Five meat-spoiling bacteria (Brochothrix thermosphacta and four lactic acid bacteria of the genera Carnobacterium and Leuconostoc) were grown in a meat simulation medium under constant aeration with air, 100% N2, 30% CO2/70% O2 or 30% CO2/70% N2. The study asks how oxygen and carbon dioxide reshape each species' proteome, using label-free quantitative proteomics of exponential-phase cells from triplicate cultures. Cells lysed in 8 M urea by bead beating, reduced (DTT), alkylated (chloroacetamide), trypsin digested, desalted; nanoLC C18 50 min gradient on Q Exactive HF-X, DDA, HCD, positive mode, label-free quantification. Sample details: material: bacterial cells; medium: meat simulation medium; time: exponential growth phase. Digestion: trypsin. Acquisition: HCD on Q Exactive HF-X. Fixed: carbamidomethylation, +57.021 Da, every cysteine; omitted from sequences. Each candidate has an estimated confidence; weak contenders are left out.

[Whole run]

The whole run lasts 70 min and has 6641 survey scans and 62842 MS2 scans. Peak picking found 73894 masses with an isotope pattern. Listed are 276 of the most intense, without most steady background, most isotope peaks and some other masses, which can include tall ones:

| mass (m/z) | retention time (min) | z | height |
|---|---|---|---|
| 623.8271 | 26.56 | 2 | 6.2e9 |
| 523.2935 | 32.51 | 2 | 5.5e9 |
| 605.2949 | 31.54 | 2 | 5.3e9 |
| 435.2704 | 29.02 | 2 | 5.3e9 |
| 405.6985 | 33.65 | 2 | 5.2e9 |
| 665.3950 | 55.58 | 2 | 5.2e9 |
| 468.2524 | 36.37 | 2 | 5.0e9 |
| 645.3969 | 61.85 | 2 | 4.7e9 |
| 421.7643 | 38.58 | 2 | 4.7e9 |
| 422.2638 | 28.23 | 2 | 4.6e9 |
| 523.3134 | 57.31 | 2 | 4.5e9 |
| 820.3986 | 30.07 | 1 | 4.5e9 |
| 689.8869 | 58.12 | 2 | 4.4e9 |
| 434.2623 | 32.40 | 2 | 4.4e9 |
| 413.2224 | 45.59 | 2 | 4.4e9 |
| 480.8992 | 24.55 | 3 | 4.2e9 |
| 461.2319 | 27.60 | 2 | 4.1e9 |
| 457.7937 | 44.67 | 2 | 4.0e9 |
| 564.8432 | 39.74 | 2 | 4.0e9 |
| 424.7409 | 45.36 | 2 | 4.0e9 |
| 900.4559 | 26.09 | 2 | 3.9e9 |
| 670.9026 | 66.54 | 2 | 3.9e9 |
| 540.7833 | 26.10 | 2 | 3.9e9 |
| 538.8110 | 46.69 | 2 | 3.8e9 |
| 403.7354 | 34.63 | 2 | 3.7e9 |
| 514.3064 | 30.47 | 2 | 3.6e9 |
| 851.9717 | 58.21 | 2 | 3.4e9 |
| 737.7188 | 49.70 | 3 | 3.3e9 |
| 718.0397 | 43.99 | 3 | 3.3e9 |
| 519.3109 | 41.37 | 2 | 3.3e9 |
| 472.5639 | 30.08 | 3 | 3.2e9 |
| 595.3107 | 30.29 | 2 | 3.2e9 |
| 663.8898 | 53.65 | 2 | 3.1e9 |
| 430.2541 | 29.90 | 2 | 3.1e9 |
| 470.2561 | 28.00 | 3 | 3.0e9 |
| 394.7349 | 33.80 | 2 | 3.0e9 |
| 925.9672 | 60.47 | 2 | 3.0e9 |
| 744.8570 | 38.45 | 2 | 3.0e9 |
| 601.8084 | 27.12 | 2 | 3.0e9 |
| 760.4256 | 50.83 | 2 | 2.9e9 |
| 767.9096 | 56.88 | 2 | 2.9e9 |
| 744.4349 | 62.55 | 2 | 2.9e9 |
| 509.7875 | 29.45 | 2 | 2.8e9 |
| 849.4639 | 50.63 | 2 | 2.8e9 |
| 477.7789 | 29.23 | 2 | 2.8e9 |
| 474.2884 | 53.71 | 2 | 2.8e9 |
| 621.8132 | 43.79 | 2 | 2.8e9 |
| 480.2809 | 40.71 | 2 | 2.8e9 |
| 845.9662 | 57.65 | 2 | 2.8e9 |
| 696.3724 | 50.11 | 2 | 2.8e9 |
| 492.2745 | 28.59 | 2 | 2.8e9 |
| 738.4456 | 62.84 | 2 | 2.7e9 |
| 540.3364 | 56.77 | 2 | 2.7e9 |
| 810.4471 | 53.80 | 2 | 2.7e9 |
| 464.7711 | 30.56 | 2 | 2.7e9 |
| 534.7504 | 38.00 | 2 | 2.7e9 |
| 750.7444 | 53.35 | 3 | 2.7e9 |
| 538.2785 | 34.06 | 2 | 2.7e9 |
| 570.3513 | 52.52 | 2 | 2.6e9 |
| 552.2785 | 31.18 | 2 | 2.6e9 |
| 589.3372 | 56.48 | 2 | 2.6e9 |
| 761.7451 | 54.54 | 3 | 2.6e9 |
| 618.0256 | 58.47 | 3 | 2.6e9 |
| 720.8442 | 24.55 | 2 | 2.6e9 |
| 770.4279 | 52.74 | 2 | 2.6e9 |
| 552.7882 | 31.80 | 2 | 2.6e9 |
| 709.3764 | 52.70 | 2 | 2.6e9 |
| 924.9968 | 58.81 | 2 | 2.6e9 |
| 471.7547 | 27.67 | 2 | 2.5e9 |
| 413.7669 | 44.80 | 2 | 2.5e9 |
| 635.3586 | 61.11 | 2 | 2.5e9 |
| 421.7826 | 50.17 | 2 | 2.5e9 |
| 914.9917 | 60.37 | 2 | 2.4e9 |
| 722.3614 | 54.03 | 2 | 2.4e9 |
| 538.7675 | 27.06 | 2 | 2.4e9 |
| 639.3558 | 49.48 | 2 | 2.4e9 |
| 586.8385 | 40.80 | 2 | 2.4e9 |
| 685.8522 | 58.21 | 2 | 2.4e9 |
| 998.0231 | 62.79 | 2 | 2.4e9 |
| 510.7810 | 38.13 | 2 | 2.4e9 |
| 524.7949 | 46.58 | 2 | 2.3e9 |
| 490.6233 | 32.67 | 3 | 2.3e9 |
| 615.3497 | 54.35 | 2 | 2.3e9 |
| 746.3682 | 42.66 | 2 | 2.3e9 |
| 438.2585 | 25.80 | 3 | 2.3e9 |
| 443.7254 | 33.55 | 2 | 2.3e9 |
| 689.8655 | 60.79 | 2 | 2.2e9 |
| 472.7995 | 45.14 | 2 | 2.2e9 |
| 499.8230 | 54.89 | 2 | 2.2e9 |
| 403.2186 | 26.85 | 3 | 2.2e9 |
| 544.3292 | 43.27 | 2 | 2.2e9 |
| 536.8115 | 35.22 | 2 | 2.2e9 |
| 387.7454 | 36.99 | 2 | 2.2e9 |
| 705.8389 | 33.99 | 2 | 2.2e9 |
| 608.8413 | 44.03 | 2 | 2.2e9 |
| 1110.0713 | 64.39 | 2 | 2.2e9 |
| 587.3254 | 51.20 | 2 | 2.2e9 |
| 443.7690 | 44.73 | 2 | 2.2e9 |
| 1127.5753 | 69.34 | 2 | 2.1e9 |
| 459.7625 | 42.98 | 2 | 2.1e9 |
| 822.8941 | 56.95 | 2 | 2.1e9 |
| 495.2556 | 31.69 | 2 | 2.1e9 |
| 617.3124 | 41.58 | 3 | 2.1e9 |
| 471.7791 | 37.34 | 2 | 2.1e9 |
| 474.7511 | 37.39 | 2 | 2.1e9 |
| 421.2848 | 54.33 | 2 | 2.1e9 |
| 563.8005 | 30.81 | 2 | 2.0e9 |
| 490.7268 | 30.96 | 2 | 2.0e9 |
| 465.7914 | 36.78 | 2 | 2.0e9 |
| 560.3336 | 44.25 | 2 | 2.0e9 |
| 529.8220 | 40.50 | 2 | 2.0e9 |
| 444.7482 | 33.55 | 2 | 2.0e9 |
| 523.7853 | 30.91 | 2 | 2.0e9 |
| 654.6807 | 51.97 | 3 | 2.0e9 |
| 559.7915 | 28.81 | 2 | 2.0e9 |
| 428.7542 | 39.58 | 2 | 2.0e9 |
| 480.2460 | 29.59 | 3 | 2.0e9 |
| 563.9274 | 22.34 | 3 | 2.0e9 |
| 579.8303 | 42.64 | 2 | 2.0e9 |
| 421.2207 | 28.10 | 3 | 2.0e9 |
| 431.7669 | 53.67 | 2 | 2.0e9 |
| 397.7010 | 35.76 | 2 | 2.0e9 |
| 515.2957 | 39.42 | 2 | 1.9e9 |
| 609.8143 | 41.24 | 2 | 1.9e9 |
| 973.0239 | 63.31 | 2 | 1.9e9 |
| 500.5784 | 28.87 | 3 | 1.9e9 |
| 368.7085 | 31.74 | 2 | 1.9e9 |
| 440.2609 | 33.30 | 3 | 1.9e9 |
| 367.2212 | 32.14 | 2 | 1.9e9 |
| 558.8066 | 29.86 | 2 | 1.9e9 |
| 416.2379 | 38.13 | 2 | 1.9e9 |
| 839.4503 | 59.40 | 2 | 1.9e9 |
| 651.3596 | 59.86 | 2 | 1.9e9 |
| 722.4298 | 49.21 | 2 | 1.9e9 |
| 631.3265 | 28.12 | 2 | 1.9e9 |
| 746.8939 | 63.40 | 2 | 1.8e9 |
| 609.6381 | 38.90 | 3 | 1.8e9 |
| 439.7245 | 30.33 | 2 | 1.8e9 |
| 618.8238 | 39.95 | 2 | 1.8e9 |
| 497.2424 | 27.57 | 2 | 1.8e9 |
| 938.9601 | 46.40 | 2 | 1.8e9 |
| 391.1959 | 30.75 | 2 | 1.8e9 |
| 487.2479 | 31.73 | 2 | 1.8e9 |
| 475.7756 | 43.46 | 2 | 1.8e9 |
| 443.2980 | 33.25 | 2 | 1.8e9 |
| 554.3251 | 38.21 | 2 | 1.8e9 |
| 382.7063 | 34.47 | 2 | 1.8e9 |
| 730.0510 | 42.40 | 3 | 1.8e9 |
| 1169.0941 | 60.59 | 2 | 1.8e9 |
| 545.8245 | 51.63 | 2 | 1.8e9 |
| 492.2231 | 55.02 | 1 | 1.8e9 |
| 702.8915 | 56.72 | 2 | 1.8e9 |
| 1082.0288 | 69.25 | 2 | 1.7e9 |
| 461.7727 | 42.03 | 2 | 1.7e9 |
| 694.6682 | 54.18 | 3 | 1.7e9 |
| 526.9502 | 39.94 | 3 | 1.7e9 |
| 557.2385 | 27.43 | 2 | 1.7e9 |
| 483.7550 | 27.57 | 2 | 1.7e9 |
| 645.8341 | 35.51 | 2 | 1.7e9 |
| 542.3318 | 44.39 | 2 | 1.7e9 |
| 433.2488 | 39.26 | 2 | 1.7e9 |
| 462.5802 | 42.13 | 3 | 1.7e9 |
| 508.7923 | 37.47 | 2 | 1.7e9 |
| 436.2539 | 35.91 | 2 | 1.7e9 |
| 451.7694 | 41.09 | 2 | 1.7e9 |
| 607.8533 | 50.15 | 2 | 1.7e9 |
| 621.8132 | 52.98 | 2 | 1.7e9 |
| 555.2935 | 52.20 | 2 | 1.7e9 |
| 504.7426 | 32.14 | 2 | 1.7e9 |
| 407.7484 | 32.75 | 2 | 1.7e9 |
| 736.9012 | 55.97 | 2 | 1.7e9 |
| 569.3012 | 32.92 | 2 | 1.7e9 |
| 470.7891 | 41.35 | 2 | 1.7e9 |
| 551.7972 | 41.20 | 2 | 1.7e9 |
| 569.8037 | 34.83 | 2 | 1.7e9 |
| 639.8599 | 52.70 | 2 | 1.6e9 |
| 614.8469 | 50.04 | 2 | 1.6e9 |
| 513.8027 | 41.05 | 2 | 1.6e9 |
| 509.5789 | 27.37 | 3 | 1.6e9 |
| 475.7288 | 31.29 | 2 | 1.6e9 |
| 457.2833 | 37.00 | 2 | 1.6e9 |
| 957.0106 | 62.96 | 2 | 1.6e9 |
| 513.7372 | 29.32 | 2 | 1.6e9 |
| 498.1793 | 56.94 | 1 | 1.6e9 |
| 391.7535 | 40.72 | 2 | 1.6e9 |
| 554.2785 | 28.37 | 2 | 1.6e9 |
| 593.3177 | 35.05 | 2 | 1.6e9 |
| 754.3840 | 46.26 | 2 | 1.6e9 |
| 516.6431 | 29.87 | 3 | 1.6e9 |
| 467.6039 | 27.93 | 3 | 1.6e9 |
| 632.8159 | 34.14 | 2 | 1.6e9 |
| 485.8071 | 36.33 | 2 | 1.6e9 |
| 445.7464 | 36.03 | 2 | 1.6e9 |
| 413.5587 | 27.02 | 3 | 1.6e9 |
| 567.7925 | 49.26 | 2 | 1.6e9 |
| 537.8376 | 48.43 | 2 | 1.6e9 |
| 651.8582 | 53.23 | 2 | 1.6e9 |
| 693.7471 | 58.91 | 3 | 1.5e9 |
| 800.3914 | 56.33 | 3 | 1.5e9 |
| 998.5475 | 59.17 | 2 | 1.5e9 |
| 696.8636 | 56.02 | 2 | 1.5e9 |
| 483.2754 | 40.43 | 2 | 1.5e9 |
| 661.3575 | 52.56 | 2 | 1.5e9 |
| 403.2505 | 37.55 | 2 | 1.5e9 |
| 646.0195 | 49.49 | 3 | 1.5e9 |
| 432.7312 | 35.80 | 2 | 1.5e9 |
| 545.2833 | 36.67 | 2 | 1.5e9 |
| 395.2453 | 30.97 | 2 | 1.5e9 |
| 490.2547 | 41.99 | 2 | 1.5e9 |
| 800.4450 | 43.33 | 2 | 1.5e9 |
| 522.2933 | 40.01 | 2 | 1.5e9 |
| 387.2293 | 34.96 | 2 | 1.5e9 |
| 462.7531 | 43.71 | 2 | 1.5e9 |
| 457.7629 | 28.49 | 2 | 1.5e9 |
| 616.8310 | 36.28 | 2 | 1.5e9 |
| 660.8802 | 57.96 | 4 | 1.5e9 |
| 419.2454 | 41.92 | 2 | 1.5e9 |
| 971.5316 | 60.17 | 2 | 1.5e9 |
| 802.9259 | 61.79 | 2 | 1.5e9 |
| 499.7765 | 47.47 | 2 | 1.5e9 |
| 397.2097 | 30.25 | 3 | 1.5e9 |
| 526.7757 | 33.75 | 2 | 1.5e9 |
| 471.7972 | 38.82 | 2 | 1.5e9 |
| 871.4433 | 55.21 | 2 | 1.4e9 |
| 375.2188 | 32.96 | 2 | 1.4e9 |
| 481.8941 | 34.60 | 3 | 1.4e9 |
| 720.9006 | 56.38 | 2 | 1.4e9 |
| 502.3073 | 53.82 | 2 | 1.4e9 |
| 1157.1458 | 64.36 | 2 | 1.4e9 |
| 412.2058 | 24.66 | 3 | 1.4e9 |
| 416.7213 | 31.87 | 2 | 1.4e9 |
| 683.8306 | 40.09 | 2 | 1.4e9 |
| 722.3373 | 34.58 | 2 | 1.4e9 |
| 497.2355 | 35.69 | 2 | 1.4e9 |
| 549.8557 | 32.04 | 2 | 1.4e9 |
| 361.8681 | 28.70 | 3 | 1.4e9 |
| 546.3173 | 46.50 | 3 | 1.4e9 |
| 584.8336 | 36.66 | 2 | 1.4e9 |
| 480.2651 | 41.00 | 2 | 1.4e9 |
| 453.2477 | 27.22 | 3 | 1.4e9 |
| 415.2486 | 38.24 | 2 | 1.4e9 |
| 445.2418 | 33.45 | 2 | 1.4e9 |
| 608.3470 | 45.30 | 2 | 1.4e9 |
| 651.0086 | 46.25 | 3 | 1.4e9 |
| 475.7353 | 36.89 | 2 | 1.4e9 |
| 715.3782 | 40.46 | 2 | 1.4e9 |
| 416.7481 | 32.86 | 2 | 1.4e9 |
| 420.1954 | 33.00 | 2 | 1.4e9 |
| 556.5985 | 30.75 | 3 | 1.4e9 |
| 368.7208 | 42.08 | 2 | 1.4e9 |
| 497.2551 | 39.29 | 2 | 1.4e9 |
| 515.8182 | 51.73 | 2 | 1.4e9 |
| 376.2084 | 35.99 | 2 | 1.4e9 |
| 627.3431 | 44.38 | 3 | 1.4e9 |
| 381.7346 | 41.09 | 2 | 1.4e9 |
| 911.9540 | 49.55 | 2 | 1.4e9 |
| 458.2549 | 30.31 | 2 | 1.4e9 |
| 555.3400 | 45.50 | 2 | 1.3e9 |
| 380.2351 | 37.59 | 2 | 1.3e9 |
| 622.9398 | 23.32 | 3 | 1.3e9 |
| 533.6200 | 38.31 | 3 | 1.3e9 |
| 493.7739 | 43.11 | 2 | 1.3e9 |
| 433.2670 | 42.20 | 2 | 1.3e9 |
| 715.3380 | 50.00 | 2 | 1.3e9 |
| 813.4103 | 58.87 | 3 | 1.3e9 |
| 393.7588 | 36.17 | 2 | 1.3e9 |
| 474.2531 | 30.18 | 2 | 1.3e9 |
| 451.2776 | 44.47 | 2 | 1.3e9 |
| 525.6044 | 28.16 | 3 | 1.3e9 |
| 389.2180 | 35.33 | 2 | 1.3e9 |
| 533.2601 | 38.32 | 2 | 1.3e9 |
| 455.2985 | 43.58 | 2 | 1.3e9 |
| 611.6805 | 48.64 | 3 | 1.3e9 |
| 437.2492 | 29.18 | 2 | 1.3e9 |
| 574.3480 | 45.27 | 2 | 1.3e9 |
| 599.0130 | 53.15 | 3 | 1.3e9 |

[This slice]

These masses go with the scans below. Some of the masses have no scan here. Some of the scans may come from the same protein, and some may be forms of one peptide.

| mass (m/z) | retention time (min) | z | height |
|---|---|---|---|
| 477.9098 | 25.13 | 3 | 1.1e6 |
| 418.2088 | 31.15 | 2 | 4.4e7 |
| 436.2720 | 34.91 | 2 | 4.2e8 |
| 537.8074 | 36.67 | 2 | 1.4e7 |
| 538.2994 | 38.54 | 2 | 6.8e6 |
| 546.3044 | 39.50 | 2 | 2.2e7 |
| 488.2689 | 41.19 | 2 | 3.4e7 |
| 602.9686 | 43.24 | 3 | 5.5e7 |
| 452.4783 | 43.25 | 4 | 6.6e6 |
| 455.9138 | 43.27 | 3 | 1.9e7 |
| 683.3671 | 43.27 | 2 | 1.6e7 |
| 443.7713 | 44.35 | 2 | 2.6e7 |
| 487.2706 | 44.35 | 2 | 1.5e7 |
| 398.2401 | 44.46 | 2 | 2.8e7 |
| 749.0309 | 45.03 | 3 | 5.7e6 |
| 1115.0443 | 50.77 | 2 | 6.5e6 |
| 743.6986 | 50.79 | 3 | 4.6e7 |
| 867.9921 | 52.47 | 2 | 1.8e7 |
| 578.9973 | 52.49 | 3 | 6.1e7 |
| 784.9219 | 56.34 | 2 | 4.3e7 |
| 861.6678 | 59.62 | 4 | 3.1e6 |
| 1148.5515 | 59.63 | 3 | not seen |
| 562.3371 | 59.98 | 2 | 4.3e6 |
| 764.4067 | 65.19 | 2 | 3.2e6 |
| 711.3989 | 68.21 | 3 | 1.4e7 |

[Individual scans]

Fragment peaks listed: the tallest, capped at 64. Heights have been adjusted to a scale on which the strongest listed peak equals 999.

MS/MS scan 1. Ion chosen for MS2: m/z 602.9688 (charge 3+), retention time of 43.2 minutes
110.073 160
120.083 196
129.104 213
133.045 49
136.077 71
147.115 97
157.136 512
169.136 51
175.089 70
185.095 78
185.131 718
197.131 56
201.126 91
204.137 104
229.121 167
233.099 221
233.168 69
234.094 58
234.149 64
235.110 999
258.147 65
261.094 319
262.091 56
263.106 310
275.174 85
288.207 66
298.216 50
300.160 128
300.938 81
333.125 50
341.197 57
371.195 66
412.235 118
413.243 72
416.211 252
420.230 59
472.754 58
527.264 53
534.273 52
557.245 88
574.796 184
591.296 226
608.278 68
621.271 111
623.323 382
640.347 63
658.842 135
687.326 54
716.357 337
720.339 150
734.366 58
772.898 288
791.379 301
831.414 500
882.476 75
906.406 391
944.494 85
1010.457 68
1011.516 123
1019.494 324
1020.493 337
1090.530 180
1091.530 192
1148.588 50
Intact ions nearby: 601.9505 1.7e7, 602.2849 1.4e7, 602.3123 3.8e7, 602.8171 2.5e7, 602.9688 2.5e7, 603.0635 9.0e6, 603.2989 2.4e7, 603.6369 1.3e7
Putative peptide: DFIDAPHEEIIDAHGK (99%)
Source protein: N-acetylglucosamine-6-phosphate deacetylase (nagA, A0AAW9JQN7)
Peak labels: 110.07 = imm. H; 120.08 = imm. F; 129.10 = y1-H2O; 147.12 = y1; 204.14 = y2; 235.11 = a2; 263.11 = b2; 300.16 = int(IDA); 341.20 = y3; 412.24 = y4; 527.26 = y5; 574.80 = y10^2; 623.32 = y11^2; 640.35 = y6; 658.84 = y12^2; 716.36 = y13^2; 772.90 = y14^2; 882.48 = y8; 1011.52 = y9; 1148.59 = y10
Probable second peptide in the scan: IALDAEGNWSK/2 at m/z 602.31, with 185.13 = b2; 234.15 = y2; 298.22 = b3; 413.24 = b4; 420.23 = y3; 534.27 = y4; 591.30 = y5; 720.34 = y6; 791.38 = y7; 906.41 = y8; 1019.49 = y9; 1090.53 = y10

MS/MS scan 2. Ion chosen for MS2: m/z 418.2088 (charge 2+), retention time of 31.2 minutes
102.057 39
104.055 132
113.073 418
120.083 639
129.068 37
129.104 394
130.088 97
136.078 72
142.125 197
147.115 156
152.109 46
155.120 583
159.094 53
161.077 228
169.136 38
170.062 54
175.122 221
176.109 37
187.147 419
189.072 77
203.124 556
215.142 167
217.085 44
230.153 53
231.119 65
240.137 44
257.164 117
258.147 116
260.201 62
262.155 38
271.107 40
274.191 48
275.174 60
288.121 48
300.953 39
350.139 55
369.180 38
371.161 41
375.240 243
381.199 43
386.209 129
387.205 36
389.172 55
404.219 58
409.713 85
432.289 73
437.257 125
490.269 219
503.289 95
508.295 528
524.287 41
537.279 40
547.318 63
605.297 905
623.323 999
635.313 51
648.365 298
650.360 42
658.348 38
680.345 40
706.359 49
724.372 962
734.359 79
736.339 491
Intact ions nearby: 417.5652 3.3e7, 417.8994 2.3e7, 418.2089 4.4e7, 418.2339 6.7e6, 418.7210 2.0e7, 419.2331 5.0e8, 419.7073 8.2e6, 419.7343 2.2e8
Putative peptide: VMDDLSR (99%)
Source protein: Phosphonate ABC transporter ATP-binding protein (phnC, A0AAW9JV11)
Peak labels: 104.06 = imm. M; 175.12 = y1; 203.12 = a2; 231.12 = b2; 262.16 = y2; 375.24 = y3; 490.27 = y4; 605.30 = y5; 736.34 = y6

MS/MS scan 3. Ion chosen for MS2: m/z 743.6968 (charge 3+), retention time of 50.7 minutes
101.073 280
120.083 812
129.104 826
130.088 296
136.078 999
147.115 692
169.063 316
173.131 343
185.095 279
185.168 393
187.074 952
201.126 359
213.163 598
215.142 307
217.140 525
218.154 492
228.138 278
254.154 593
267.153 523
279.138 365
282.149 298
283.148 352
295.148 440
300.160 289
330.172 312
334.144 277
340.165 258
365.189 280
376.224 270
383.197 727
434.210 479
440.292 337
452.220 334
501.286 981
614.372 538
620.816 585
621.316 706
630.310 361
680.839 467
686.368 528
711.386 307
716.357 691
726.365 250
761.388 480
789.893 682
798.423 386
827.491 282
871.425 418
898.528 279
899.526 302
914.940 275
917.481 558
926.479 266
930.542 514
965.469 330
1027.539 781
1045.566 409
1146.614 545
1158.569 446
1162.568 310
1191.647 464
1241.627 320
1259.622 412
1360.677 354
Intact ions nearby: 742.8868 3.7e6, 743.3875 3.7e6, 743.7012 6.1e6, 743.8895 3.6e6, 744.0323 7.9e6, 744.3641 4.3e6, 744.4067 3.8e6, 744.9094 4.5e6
Putative peptide: EGITSYFATTMTQSHENIAK (99%)
Source protein: N-acetylglucosamine-6-phosphate deacetylase (nagA, A0AAW9JQN7)
Peak labels: 101.07 = imm. Q; 120.08 = imm. F; 129.10 = y1-H2O; 130.09 = y1-NH3; 136.08 = imm. Y; 147.12 = y1; 169.06 = b2-H2O; 187.07 = b2; 201.13 = y2-NH3; 218.15 = y2; 282.15 = b3-H2O; 300.16 = b3; 383.20 = b4-H2O; 621.32 = y11-H2O^2; 630.31 = y11^2; 680.84 = y12^2; 711.39 = y6; 716.36 = y13^2; 789.89 = y14^2; 798.42 = y7; 871.43 = y15^2; 914.94 = y16^2; 926.48 = y8; 965.47 = y17^2; 1027.54 = y9; 1158.57 = y10; 1241.63 = y11-H2O; 1259.62 = y11; 1360.68 = y12
Probable second peptide in the scan: IVINMGVGDAVSNAK/2 at m/z 744.41, with 213.16 = b2; 440.29 = b4; 761.39 = y8; 917.48 = y10; 1162.57 = y12

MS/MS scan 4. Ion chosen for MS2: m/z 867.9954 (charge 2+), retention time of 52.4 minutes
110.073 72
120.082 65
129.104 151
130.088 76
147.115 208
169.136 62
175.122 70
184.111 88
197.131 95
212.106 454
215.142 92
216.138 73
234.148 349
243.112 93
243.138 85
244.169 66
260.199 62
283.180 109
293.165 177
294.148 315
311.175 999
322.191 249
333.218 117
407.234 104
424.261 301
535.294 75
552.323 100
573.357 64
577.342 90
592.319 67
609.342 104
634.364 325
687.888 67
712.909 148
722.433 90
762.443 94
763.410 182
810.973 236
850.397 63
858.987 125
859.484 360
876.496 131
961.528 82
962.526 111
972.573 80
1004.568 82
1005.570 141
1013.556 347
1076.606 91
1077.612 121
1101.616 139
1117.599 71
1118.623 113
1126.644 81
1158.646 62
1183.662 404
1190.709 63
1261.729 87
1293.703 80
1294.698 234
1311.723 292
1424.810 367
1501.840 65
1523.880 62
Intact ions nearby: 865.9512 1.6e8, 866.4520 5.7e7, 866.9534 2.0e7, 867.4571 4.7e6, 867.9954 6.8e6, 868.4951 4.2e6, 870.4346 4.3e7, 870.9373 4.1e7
Putative peptide: NPVIQGIHLEGPFVSK (99%)
Source protein: N-acetylglucosamine-6-phosphate deacetylase (nagA, A0AAW9JQN7)
Peak labels: 110.07 = imm. H; 120.08 = imm. F; 129.10 = y1-H2O; 130.09 = y1-NH3; 147.12 = y1; 169.14 = int(PV-CO); 184.11 = a2; 197.13 = int(PV); 212.11 = b2; 215.14 = int(LE-CO); 216.14 = y2-H2O; 234.15 = y2; 243.14 = int(LE); 283.18 = a3; 293.17 = b3-H2O; 294.15 = b3-NH3; 311.18 = b3; 333.22 = y3; 407.23 = b4-NH3; 424.26 = b4; 535.29 = b5-NH3; 552.32 = b5; 577.34 = y5; 592.32 = b6-NH3; 609.34 = b6; 634.36 = y6; 712.91 = y13^2; 722.43 = b7; 762.44 = y14^2; 763.41 = y7; 810.97 = y15^2; 858.99 = precursor-H2O^2; 859.48 = b8; 876.50 = y8; 972.57 = b9; 1013.56 = y9; 1101.62 = b10; 1126.64 = y10; 1158.65 = b11; 1183.66 = y11; 1293.70 = y12-H2O; 1294.70 = y12-NH3; 1311.72 = y12; 1424.81 = y13; 1501.84 = b14; 1523.88 = y14

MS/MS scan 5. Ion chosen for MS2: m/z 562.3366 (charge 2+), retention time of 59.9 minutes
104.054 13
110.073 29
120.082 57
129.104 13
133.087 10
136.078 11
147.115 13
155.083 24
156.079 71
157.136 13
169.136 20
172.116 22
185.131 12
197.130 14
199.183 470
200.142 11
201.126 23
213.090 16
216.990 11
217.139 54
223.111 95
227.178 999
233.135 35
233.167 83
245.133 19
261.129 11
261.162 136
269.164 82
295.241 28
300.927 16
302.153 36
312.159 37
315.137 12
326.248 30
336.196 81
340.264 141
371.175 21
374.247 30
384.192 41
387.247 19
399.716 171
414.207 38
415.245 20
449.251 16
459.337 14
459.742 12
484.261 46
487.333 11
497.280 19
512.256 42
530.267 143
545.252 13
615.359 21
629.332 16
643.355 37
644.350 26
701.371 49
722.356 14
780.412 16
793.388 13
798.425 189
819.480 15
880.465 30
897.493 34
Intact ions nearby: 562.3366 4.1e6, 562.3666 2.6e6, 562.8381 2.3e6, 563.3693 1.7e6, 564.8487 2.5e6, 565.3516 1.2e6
Putative peptide: IIVPGFIDIH (99%)
Source protein: N-acetylglucosamine-6-phosphate deacetylase (nagA, A0AAW9JQN7)
Peak labels: 110.07 = imm. H; 120.08 = imm. F; 155.08 = int(PG); 156.08 = y1; 169.14 = int(VP-CO); 197.13 = int(VP); 199.18 = a2; 227.18 = b2; 233.17 = int(FI-CO); 261.16 = int(FI); 269.16 = y2; 302.15 = int(PGF); 326.25 = b3; 384.19 = y3; 399.72 = y7^2; 449.25 = y8^2; 497.28 = y4; 530.27 = int(PGFID); 643.36 = int(PGFIDI); 644.35 = y5; 701.37 = y6; 780.41 = y7-H2O; 798.43 = y7; 897.49 = y8

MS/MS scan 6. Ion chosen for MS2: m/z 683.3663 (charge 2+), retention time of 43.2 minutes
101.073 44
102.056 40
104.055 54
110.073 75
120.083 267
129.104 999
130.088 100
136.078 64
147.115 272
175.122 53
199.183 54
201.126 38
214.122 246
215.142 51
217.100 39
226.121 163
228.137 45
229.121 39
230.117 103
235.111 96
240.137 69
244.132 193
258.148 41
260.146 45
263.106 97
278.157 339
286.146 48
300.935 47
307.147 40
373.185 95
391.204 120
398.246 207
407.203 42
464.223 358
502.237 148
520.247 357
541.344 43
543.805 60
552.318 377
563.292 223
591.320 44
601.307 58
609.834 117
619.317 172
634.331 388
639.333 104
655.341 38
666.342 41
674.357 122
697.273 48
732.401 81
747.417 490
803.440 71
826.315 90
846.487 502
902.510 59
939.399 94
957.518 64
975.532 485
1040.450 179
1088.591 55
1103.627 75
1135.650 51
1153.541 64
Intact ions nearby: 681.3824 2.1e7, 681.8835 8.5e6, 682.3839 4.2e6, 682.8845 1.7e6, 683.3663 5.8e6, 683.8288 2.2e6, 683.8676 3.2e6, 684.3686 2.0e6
Putative peptide: FDKEVLAVGEMK (99%)
Source protein: N-acetylglucosamine-6-phosphate deacetylase (nagA, A0AAW9JQN7)
Peak labels: 102.06 = imm. E; 104.06 = imm. M; 120.08 = imm. F; 129.10 = y1-H2O; 130.09 = y1-NH3; 147.12 = y1; 201.13 = int(EV-CO); 228.14 = int(AVG); 229.12 = int(EV); 235.11 = a2; 240.14 = int(KE-H2O); 244.13 = int(DK); 258.15 = int(KE); 260.15 = y2-H2O; 263.11 = b2; 278.16 = y2; 286.15 = int(VGE); 391.20 = b3; 407.20 = y3; 464.22 = y4; 502.24 = b4-H2O; 520.25 = b4; 543.81 = y10-NH3^2; 552.32 = y10^2; 563.29 = y5; 591.32 = a5; 601.31 = b5-H2O; 609.83 = y11^2; 619.32 = b5; 634.33 = y6; 674.36 = precursor-H2O^2; 732.40 = b6; 747.42 = y7; 803.44 = b7; 846.49 = y8; 902.51 = b8; 957.52 = y9-H2O; 975.53 = y9; 1103.63 = y10

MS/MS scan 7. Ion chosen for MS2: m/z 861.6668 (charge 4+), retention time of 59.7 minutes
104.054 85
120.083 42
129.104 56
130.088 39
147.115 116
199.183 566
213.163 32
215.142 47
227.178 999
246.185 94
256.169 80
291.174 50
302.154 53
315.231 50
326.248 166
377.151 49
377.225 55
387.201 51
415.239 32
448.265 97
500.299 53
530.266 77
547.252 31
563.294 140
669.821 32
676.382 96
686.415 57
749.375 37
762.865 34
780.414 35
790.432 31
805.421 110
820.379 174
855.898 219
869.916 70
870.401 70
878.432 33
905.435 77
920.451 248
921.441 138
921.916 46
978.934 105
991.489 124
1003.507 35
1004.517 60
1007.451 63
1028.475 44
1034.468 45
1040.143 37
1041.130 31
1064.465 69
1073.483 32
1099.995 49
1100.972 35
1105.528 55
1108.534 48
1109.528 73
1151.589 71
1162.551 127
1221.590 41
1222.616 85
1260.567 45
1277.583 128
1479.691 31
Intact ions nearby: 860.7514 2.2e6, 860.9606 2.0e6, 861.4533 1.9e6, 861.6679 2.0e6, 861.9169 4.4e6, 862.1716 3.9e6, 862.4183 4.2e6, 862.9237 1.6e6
Putative peptide: IIVPGFIDIHSHGGYGWDAMDGNADEIDAMVK (90%)
Source protein: N-acetylglucosamine-6-phosphate deacetylase (nagA, A0AAW9JQN7)
Peak labels: 104.05 = imm. M; 120.08 = imm. F; 129.10 = y1-H2O; 130.09 = y1-NH3; 147.12 = y1; 199.18 = a2; 213.16 = int(IV); 227.18 = b2; 246.19 = y2; 302.15 = int(PGF); 326.25 = b3; 377.23 = y3; 415.24 = int(PGFI); 448.27 = y4; 530.27 = int(PGFID); 563.29 = y5; 676.38 = y6; 805.42 = y7; 920.45 = y8; 991.49 = y9; 1040.14 = y29^3; 1105.53 = y10; 1162.55 = y11; 1260.57 = y12-NH3; 1277.58 = y12
Probable second peptide in the scan: GVVMILTEMNQMQVK/2 at m/z 860.95, with 256.17 = b3; 500.30 = b5; 878.43 = y7; 1108.53 = y9

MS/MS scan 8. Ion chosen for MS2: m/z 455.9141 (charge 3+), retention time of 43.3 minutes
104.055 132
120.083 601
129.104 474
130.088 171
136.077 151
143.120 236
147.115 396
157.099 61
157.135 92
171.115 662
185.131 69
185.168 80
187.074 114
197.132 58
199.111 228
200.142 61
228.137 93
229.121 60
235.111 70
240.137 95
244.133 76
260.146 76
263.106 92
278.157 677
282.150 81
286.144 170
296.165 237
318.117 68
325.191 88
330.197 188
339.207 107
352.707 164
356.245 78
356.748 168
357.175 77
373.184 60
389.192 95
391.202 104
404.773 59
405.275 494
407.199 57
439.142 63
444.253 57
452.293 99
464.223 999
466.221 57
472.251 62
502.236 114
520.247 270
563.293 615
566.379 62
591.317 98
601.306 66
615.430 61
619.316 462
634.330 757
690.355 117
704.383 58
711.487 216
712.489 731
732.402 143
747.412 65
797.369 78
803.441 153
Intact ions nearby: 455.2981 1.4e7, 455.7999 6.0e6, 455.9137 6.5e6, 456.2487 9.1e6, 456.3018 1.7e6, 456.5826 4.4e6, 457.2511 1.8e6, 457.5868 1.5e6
Same neutral mass as scan 6, in a different charge state and at about the same time. Shared peaks include scan 6's b7, y1, y2, y3, y4, y5, y6 and y7.
Putative peptide: FDKEVLAVGEMK (99%)
Source protein: N-acetylglucosamine-6-phosphate deacetylase (nagA, A0AAW9JQN7)
Peak labels: 104.06 = imm. M; 120.08 = imm. F; 129.10 = y1-H2O; 130.09 = y1-NH3; 143.12 = int(AV-CO); 147.12 = y1; 157.10 = int(VG); 157.14 = int(LA-CO); 171.12 = int(AV); 185.13 = int(LA); 187.07 = int(GE); 228.14 = int(AVG); 229.12 = int(EV); 235.11 = a2; 244.13 = int(DK); 260.15 = y2-H2O; 263.11 = b2; 278.16 = y2; 282.15 = y5^2; 286.14 = int(VGE); 318.12 = int(GEM); 389.19 = y3-H2O; 391.20 = b3; 407.20 = y3; 464.22 = y4; 502.24 = b4-H2O; 520.25 = b4; 563.29 = y5; 591.32 = a5; 601.31 = b5-H2O; 619.32 = b5; 634.33 = y6; 732.40 = b6; 747.41 = y7; 803.44 = b7

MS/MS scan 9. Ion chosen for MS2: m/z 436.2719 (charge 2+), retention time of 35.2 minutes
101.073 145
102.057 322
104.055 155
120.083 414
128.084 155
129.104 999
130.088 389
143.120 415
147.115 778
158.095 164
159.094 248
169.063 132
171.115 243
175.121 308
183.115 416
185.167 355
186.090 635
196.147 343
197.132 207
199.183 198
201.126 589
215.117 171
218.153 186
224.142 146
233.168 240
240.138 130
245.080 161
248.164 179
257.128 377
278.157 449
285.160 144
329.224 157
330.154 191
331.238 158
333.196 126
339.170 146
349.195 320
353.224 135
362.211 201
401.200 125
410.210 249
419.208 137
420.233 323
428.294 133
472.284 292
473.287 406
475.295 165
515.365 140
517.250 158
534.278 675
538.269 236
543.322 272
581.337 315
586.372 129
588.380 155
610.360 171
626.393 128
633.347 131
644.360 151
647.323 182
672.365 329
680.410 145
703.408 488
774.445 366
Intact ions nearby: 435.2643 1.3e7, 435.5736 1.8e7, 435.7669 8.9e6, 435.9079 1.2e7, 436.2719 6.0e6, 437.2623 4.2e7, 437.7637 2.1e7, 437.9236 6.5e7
Putative peptide: LITDPALK via the M+1 peak (45%); LLTDPALK via the M+1 peak (45%)
Leucine and isoleucine cannot be told apart here.
Source protein: Gram-positive cocci surface proteins LPxTG domain-containing protein (CKN69_03915, A0A7Z8D075)
Peak labels under the best match: 129.10 = y1-H2O; 130.09 = y1-NH3; 147.12 = y1; 199.18 = a2; 331.24 = y3; 428.29 = y4; 543.32 = y5

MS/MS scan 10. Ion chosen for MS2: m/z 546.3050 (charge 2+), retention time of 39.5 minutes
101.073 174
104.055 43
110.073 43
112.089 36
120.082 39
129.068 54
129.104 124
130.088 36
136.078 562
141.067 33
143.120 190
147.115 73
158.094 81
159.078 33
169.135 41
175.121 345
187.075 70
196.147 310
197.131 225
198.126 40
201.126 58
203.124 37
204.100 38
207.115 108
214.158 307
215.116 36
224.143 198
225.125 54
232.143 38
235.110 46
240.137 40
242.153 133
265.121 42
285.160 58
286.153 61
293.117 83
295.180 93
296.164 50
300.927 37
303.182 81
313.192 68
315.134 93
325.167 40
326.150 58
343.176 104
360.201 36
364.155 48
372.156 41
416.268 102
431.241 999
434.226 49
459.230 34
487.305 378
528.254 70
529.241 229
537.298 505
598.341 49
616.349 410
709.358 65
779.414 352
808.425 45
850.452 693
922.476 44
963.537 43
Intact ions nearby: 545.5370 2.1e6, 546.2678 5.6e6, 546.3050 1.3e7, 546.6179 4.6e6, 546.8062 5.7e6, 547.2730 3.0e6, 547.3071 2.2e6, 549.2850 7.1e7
Putative peptide: QLAYEALQR (99%)
Source protein: Phosphonate ABC transporter ATP-binding protein (phnC, A0AAW9JV11)
Peak labels: 101.07 = a1; 112.09 = imm. R-NH3; 136.08 = imm. Y; 158.09 = y1-NH3; 175.12 = y1; 207.12 = int(AY-CO); 214.16 = a2; 224.14 = b2-H2O; 225.13 = b2-NH3; 235.11 = int(AY); 242.15 = b2; 265.12 = int(YE-CO); 286.15 = y2-NH3; 293.12 = int(YE); 295.18 = b3-H2O; 296.16 = b3-NH3; 303.18 = y2; 313.19 = b3; 364.16 = int(AYE); 416.27 = y3; 459.23 = b4-NH3; 487.31 = y4; 537.30 = precursor-H2O^2; 598.34 = y5-H2O; 616.35 = y5; 779.41 = y6; 850.45 = y7; 963.54 = y8

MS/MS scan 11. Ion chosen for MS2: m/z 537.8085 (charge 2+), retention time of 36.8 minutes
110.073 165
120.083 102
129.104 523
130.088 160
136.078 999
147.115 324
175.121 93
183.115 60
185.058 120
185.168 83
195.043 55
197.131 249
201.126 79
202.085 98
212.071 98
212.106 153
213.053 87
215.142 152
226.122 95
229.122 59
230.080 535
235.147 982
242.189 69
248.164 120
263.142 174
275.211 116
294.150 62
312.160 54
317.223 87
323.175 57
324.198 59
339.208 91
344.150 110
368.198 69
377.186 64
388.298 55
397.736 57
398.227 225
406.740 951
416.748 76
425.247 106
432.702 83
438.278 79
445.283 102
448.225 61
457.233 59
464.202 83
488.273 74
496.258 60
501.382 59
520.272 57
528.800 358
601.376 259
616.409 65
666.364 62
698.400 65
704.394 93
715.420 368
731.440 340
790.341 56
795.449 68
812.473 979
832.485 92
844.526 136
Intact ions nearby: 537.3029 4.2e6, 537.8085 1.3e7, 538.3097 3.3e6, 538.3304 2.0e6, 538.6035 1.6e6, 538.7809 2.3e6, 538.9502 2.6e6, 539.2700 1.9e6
Putative peptide: VYPNGVQGLK (99%)
Source protein: Phosphonate ABC transporter ATP-binding protein (phnC, A0AAW9JV11)
Peak labels: 129.10 = y1-H2O; 130.09 = y1-NH3; 136.08 = imm. Y; 147.12 = y1; 212.11 = int(PN); 235.15 = a2; 242.19 = y2-H2O; 263.14 = b2; 317.22 = y3; 368.20 = int(PNGV); 398.23 = y8-NH3^2; 406.74 = y8^2; 445.28 = y4; 488.27 = y9^2; 496.26 = int(PNGVQ); 528.80 = precursor-H2O^2; 601.38 = y6; 698.40 = y7-NH3; 715.42 = y7; 795.45 = y8-NH3; 812.47 = y8

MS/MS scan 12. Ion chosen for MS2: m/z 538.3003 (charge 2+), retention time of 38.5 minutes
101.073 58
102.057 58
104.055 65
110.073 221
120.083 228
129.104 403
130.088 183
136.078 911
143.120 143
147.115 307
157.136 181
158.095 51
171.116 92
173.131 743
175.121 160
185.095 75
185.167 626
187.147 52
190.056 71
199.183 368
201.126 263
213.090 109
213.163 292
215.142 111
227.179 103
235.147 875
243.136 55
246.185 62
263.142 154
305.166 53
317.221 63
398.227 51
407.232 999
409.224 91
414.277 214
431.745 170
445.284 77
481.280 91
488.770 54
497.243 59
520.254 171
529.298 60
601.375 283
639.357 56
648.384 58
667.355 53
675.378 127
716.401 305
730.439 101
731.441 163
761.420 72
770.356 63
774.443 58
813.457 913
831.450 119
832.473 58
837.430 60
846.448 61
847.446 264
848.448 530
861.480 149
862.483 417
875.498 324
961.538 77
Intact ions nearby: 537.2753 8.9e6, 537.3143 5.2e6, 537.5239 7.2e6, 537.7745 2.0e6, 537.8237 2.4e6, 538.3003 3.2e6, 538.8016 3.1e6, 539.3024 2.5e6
Against scan 11, this peptide measures about 0.98 Da heavier. Recurring here: that scan's b2, y1, y3, y4 and y6. Shifted by that mass, divided by the ion's charge: scan 11's y7 to 716.40, y8 to 813.46, y8^2 to 407.23, y9^2 to 488.77.
Putative peptide: VYPN[+0.9840]GVQGLK (99%)
Source protein: Phosphonate ABC transporter ATP-binding protein (phnC, A0AAW9JV11)
Peak labels: 101.07 = imm. Q; 129.10 = y1-H2O; 130.09 = y1-NH3; 136.08 = imm. Y; 147.12 = y1; 235.15 = a2; 263.14 = b2; 317.22 = y3; 407.23 = y8^2; 445.28 = y4; 488.77 = y9^2; 497.24 = int(PN[+0.9840]GVQ); 529.30 = precursor-H2O^2; 601.38 = y6; 716.40 = y7; 813.46 = y8

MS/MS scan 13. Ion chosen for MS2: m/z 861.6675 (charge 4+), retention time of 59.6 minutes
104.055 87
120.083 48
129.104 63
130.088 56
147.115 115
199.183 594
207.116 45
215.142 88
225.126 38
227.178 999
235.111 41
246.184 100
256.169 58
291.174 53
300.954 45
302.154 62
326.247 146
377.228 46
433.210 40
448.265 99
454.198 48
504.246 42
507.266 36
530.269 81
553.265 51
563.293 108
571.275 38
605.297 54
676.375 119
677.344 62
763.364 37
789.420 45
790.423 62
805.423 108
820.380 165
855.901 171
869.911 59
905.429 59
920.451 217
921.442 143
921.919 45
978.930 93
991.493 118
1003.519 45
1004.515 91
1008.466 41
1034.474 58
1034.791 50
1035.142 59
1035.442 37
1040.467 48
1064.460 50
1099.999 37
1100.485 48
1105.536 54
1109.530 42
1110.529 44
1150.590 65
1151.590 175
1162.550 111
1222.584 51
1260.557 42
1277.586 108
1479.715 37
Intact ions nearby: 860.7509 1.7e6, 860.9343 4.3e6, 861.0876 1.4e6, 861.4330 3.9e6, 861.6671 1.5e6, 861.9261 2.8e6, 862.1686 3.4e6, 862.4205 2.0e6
Same precursor as scan 7 and at about the same time. Shared peaks include that scan's y5, y6, y7, y8, y9, y10, y11 and y12.
Putative peptide: IIVPGFIDIHSHGGYGWDAMDGNADEIDAMVK (90%)
Source protein: N-acetylglucosamine-6-phosphate deacetylase (nagA, A0AAW9JQN7)
Peak labels: 104.06 = imm. M; 120.08 = imm. F; 129.10 = y1-H2O; 130.09 = y1-NH3; 147.12 = y1; 199.18 = a2; 227.18 = b2; 246.18 = y2; 302.15 = int(PGF); 326.25 = b3; 377.23 = y3; 448.27 = y4; 530.27 = int(PGFID); 553.27 = y10^2; 563.29 = y5; 676.38 = y6; 805.42 = y7; 920.45 = y8; 991.49 = y9; 1105.54 = y10; 1162.55 = y11; 1260.56 = y12-NH3; 1277.59 = y12

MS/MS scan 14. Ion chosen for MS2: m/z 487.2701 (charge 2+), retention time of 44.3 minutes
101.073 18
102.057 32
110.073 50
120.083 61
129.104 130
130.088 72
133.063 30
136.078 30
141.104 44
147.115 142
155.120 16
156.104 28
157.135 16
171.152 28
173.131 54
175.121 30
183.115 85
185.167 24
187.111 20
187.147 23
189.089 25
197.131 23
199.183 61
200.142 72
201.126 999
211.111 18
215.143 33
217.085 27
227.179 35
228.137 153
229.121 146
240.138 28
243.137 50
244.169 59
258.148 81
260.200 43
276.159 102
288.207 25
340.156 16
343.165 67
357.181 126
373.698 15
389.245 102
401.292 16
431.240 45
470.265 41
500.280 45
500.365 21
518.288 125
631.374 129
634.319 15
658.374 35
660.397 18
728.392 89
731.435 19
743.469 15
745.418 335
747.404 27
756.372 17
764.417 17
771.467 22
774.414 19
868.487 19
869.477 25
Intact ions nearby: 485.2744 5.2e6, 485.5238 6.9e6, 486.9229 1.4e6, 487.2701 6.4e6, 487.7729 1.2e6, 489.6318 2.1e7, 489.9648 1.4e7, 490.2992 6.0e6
Putative peptide: DLNIEIEK (99%)
Source protein: Phosphonate ABC transporter ATP-binding protein (phnC, A0AAW9JV11)
Peak labels: 102.06 = imm. E; 129.10 = y1-H2O; 130.09 = y1-NH3; 147.12 = y1; 200.14 = int(LN-CO); 201.13 = a2; 211.11 = b2-H2O; 215.14 = int(IE-CO); 228.14 = int(LN); 229.12 = b2; 243.14 = int(IE); 258.15 = y2-H2O; 276.16 = y2; 343.17 = b3; 357.18 = int(NIE); 389.25 = y3; 470.27 = int(LNIE); 500.28 = y4-H2O; 518.29 = y4; 631.37 = y5; 728.39 = y6-NH3; 745.42 = y6

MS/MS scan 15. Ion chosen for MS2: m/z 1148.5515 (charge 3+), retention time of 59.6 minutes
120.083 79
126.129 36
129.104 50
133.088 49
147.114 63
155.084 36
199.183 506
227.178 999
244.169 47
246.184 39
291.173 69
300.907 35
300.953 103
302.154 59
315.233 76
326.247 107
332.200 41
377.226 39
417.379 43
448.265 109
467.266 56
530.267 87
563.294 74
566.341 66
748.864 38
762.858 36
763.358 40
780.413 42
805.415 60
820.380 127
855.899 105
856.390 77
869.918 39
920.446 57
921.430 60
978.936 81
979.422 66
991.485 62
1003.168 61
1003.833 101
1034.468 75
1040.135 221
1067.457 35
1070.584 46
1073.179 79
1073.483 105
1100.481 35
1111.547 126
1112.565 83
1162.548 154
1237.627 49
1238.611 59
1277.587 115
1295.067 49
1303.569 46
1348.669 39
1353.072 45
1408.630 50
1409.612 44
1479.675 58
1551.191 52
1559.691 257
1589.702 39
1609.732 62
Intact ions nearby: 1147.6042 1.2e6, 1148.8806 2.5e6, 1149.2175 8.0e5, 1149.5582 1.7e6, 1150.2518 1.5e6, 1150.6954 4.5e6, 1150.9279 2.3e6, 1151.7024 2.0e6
The same neutral mass as scan 7, at another charge and at about the same time. Shared peaks include scan 7's y4, y5, y7, y8, y9, y11, y12 and y29^3.
Putative peptide: IIVPGFIDIHSHGGYGWDAMDGNADEIDAMVK (90%)
Source protein: N-acetylglucosamine-6-phosphate deacetylase (nagA, A0AAW9JQN7)
Peak labels: 120.08 = imm. F; 129.10 = y1-H2O; 147.11 = y1; 155.08 = int(PG); 199.18 = a2; 227.18 = b2; 246.18 = y2; 302.15 = int(PGF); 326.25 = b3; 377.23 = y3; 448.27 = y4; 530.27 = int(PGFID); 563.29 = y5; 805.42 = y7; 920.45 = y8; 991.49 = y9; 1040.14 = y29^3; 1162.55 = y11; 1277.59 = y12; 1295.07 = y24^2; 1408.63 = y13; 1479.68 = y14; 1551.19 = y29-NH3^2; 1559.69 = y29^2

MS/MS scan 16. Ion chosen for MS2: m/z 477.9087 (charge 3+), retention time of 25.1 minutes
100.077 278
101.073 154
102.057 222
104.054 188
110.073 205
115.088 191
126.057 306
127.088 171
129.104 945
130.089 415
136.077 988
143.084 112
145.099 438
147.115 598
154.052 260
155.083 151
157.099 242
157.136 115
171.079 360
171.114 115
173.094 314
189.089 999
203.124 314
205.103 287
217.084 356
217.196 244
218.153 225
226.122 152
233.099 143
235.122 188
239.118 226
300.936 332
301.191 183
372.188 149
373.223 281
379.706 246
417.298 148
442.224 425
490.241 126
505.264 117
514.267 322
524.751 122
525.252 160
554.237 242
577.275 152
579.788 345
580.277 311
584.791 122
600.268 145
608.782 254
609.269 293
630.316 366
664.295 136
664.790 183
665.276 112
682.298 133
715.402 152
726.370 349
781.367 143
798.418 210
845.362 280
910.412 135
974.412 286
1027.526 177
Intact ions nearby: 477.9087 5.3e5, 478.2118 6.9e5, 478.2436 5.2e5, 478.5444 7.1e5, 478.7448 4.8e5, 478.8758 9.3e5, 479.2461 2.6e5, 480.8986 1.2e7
Against scan 3, this peptide measures about 797.36 Da lighter. The peaks in common include that scan's y1, y2, y7, y9 and y11^2.
Putative peptide: ATTMTQSHENIAK (99%)
Source protein: N-acetylglucosamine-6-phosphate deacetylase (nagA, A0AAW9JQN7)
Peak labels: 101.07 = imm. Q; 102.06 = imm. E; 104.05 = imm. M; 110.07 = imm. H; 129.10 = y1-H2O; 130.09 = y1-NH3; 145.10 = a2; 147.12 = y1; 155.08 = b2-H2O; 173.09 = b2; 218.15 = y2; 505.26 = y9-H2O^2; 514.27 = y9^2; 579.79 = y10^2; 630.32 = y11^2; 798.42 = y7; 1027.53 = y9

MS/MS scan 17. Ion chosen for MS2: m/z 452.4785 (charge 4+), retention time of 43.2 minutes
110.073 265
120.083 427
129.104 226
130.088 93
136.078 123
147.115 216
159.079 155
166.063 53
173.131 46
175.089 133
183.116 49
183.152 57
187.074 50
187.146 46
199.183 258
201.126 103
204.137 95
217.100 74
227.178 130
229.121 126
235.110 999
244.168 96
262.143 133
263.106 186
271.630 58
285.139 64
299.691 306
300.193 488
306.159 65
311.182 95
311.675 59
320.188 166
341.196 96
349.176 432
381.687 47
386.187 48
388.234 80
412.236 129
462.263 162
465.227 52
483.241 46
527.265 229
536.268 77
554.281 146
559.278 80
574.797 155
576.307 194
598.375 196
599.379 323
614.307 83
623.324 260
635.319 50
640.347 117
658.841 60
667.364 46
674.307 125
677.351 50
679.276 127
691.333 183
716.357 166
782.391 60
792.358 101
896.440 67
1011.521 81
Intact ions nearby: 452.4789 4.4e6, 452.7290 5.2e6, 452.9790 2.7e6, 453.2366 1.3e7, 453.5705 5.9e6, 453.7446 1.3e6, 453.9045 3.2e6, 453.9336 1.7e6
Same neutral mass as scan 1, at another charge and at about the same time. Shared peaks include scan 1's y4, y5, y6, y9, y10^2, y11^2, y12^2 and y13^2.
Putative peptide: DFIDAPHEEIIDAHGK (99%)
Source protein: N-acetylglucosamine-6-phosphate deacetylase (nagA, A0AAW9JQN7)
Peak labels: 110.07 = imm. H; 120.08 = imm. F; 129.10 = y1-H2O; 130.09 = y1-NH3; 147.12 = y1; 204.14 = y2; 235.11 = a2; 263.11 = b2; 306.16 = int(APH); 311.68 = y6-H2O^2; 341.20 = y3; 412.24 = y4; 527.27 = y5; 574.80 = y10^2; 623.32 = y11^2; 640.35 = y6; 658.84 = y12^2; 716.36 = y13^2; 1011.52 = y9

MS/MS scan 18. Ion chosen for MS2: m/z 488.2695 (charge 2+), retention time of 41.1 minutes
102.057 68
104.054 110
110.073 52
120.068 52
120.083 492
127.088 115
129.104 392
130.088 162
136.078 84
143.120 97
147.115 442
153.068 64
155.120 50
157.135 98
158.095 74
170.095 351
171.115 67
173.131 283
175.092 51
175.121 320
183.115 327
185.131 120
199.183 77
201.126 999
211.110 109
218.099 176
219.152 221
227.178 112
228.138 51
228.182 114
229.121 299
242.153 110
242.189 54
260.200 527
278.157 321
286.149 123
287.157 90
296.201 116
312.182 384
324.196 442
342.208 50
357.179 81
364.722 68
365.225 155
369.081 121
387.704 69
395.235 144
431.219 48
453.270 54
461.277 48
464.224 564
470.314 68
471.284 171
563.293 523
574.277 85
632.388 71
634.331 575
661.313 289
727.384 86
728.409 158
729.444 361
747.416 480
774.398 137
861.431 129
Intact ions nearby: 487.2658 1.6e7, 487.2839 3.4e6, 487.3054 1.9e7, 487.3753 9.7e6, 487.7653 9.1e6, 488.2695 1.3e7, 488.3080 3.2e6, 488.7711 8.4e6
Relative to scan 6, this peptide measures about 390.19 Da lighter. Recurring here: scan 6's y1, y2, y4, y5, y6 and y7. Shifted by that mass: scan 6's b5 to 229.12 (b2 here), b6 to 342.21 (b3 here).
Putative peptide: EVLAVGEMK (99%)
Source protein: N-acetylglucosamine-6-phosphate deacetylase (nagA, A0AAW9JQN7)
Peak labels: 102.06 = a1; 104.05 = imm. M; 129.10 = y1-H2O; 130.09 = y1-NH3; 143.12 = int(AV-CO); 147.12 = y1; 157.14 = int(LA-CO); 171.12 = int(AV); 185.13 = int(LA); 201.13 = a2; 211.11 = b2-H2O; 228.14 = int(AVG); 229.12 = b2; 278.16 = y2; 324.20 = b3-H2O; 342.21 = b3; 357.18 = int(AVGE); 395.24 = b4-H2O; 464.22 = y4; 563.29 = y5; 634.33 = y6; 747.42 = y7

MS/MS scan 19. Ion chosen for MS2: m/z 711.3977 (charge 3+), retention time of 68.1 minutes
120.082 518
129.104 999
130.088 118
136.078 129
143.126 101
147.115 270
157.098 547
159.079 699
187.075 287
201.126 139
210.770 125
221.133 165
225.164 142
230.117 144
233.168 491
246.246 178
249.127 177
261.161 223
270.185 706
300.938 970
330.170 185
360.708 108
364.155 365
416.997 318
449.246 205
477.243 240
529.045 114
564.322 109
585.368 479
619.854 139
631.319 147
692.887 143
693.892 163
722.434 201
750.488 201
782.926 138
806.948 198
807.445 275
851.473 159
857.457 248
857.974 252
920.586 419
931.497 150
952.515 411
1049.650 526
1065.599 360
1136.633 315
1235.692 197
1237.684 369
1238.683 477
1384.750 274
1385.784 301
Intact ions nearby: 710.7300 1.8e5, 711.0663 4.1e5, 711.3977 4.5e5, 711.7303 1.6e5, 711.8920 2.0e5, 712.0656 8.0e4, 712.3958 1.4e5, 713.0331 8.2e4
Putative peptide: unassigned

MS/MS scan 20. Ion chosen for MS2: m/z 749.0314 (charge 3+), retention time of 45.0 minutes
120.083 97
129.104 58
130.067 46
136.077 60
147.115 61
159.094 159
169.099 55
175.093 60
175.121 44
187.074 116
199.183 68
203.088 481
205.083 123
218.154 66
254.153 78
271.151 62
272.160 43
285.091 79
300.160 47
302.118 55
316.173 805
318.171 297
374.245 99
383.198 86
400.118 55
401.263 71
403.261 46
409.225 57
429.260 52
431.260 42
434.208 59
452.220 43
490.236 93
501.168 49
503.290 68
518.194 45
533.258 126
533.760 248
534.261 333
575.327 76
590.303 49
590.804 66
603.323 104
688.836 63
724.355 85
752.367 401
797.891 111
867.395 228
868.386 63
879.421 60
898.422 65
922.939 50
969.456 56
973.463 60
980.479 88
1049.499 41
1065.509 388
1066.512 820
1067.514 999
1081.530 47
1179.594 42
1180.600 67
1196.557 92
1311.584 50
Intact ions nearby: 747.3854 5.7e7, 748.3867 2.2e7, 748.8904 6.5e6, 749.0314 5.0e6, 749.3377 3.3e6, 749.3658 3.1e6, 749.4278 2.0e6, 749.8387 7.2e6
Against scan 3, the neutral mass is about 16.00 Da heavier. Recurring here: that scan's b2, b3, y1 and y2. Moved by the same mass, divided by the ion's charge: that scan's y12^2 to 688.84, y13^2 to 724.36, y14^2 to 797.89, y15^2 to 879.42, y16^2 to 922.94.
Putative peptide: EGITSYFATTM[+15.9949]TQSHENIAK (85%)
Source protein: N-acetylglucosamine-6-phosphate deacetylase (nagA, A0AAW9JQN7)
Peak labels: 120.08 = imm. F; 129.10 = y1-H2O; 136.08 = imm. Y; 147.12 = y1; 187.07 = b2; 218.15 = y2; 300.16 = b3; 383.20 = b4-H2O; 688.84 = y12^2; 724.36 = y13^2; 797.89 = y14^2; 879.42 = y15^2; 922.94 = y16^2; 973.46 = y17^2

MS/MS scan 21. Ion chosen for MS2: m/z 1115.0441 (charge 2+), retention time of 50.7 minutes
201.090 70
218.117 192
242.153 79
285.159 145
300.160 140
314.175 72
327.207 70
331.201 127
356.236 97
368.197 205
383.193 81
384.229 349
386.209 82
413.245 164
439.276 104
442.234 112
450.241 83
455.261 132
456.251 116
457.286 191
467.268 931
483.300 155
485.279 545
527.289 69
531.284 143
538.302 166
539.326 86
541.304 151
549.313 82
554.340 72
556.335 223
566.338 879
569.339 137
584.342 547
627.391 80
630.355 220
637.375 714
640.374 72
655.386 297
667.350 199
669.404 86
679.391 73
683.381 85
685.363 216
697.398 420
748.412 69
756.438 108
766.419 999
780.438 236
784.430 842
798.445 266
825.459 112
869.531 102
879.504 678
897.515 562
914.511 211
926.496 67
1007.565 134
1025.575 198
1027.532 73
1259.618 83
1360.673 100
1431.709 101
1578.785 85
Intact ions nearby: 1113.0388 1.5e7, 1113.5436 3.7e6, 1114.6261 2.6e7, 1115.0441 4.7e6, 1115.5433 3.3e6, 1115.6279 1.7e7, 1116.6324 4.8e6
The same neutral mass as scan 3, at another charge and at about the same time. Recurring here: that scan's b3, y9, y11 and y12.
Putative peptide: EGITSYFATTMTQSHENIAK (90%)
Source protein: N-acetylglucosamine-6-phosphate deacetylase (nagA, A0AAW9JQN7)
Peak labels: 300.16 = b3; 1027.53 = y9; 1259.62 = y11; 1360.67 = y12; 1431.71 = y13; 1578.79 = y14

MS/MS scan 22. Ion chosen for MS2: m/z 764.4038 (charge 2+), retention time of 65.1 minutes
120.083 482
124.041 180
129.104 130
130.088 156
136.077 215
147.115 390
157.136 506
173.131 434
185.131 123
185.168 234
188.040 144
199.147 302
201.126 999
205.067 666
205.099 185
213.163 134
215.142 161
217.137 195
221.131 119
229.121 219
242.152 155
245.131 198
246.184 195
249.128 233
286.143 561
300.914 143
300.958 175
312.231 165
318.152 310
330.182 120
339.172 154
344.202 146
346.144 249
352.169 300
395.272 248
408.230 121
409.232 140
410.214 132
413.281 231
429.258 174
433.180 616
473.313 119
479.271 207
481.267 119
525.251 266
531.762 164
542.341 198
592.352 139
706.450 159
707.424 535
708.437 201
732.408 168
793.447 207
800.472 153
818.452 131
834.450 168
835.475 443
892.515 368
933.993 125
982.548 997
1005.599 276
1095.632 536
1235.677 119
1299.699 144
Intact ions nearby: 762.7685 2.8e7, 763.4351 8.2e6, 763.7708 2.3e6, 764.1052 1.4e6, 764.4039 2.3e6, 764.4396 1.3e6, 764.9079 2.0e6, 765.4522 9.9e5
Putative peptide: DIGM[+15.9949]IFQSFNLVK (90%)
Source protein: Phosphonate ABC transporter ATP-binding protein (phnC, A0AAW9JV11)
Peak labels: 120.08 = imm. F; 129.10 = y1-H2O; 130.09 = y1-NH3; 147.12 = y1; 201.13 = a2; 229.12 = b2; 246.18 = y2; 286.14 = b3; 318.15 = int(IGM[+15.9949]); 409.23 = y7-H2O^2; 433.18 = b4; 473.31 = y4; 707.42 = y6; 732.41 = precursor-CH4SO^2; 818.45 = y7-NH3; 835.48 = y7; 982.55 = y8; 1095.63 = y9; 1299.70 = y11

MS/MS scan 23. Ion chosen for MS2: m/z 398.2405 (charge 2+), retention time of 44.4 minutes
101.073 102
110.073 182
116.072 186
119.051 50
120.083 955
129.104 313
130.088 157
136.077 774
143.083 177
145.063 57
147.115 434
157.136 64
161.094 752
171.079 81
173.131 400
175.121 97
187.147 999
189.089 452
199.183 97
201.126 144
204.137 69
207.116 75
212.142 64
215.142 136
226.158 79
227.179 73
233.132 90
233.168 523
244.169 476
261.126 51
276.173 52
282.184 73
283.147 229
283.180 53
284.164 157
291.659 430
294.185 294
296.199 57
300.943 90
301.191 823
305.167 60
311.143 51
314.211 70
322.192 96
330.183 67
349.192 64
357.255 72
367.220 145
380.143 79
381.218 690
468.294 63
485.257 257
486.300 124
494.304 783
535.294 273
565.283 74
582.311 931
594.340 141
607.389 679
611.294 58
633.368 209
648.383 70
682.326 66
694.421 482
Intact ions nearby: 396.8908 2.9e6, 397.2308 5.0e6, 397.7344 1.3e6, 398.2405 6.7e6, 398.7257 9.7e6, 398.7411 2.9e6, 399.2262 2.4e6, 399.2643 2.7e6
Putative peptide: TSIISFK (99%)
Source protein: Phosphonate ABC transporter ATP-binding protein (phnC, A0AAW9JV11)
Peak labels: 120.08 = imm. F; 129.10 = y1-H2O; 130.09 = y1-NH3; 147.12 = y1; 161.09 = a2; 171.08 = b2-H2O; 189.09 = b2; 276.17 = y2-H2O; 284.16 = b3-H2O; 294.19 = y2; 296.20 = int(SII-H2O); 314.21 = int(SII); 381.22 = y3; 494.30 = y4; 607.39 = y5; 694.42 = y6

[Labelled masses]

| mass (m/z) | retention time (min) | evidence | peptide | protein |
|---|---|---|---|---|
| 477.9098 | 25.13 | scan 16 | ATTMTQSHENIAK | nagA |
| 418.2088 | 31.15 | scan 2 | VMDDLSR | phnC |
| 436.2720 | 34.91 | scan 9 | LITDPALK via the M+1 peak (I or L uncertain) | Gram-positive cocci surface proteins LPxTG domain-containing protein (A0A7Z8D075) |
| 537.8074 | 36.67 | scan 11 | VYPNGVQGLK | phnC |
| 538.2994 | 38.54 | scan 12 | VYPN[+0.9840]GVQGLK | phnC |
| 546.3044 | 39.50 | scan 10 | QLAYEALQR | phnC |
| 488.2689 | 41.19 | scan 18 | EVLAVGEMK | nagA |
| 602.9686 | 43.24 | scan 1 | DFIDAPHEEIIDAHGK | nagA |
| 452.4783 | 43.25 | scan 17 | DFIDAPHEEIIDAHGK | nagA |
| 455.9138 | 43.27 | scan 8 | FDKEVLAVGEMK | nagA |
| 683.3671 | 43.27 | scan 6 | FDKEVLAVGEMK | nagA |
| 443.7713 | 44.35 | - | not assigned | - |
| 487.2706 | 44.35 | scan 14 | DLNIEIEK | phnC |
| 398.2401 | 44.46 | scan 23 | TSIISFK | phnC |
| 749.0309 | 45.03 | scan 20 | EGITSYFATTM[+15.9949]TQSHENIAK | nagA |
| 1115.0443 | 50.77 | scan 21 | EGITSYFATTMTQSHENIAK | nagA |
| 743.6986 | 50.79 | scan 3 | EGITSYFATTMTQSHENIAK | nagA |
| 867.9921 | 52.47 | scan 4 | NPVIQGIHLEGPFVSK | nagA |
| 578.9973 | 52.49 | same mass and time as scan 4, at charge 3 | NPVIQGIHLEGPFVSK | nagA |
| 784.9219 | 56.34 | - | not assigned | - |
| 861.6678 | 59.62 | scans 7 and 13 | IIVPGFIDIHSHGGYGWDAMDGNADEIDAMVK | nagA |
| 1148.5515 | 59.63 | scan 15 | IIVPGFIDIHSHGGYGWDAMDGNADEIDAMVK | nagA |
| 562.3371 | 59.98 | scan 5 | IIVPGFIDIH | nagA |
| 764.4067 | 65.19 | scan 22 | DIGM[+15.9949]IFQSFNLVK | phnC |
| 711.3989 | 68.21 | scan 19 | not assigned | - |

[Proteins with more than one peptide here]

- Scans 1, 3, 4, 5, 6, 7, 8, 13, 15, 16, 17, 18, 20 and 21: 8 peptides of N-acetylglucosamine-6-phosphate deacetylase (nagA, A0AAW9JQN7). These scans cover residues 25-84, 89-108 and 120-135 of its 377 residues.
- Scans 2, 10, 11, 12, 14, 22 and 23: 6 peptides of Phosphonate ABC transporter ATP-binding protein (phnC, A0AAW9JV11). These scans cover residues 9-15, 20-37, 90-102, 134-142 and 194-200 of its 265 residues.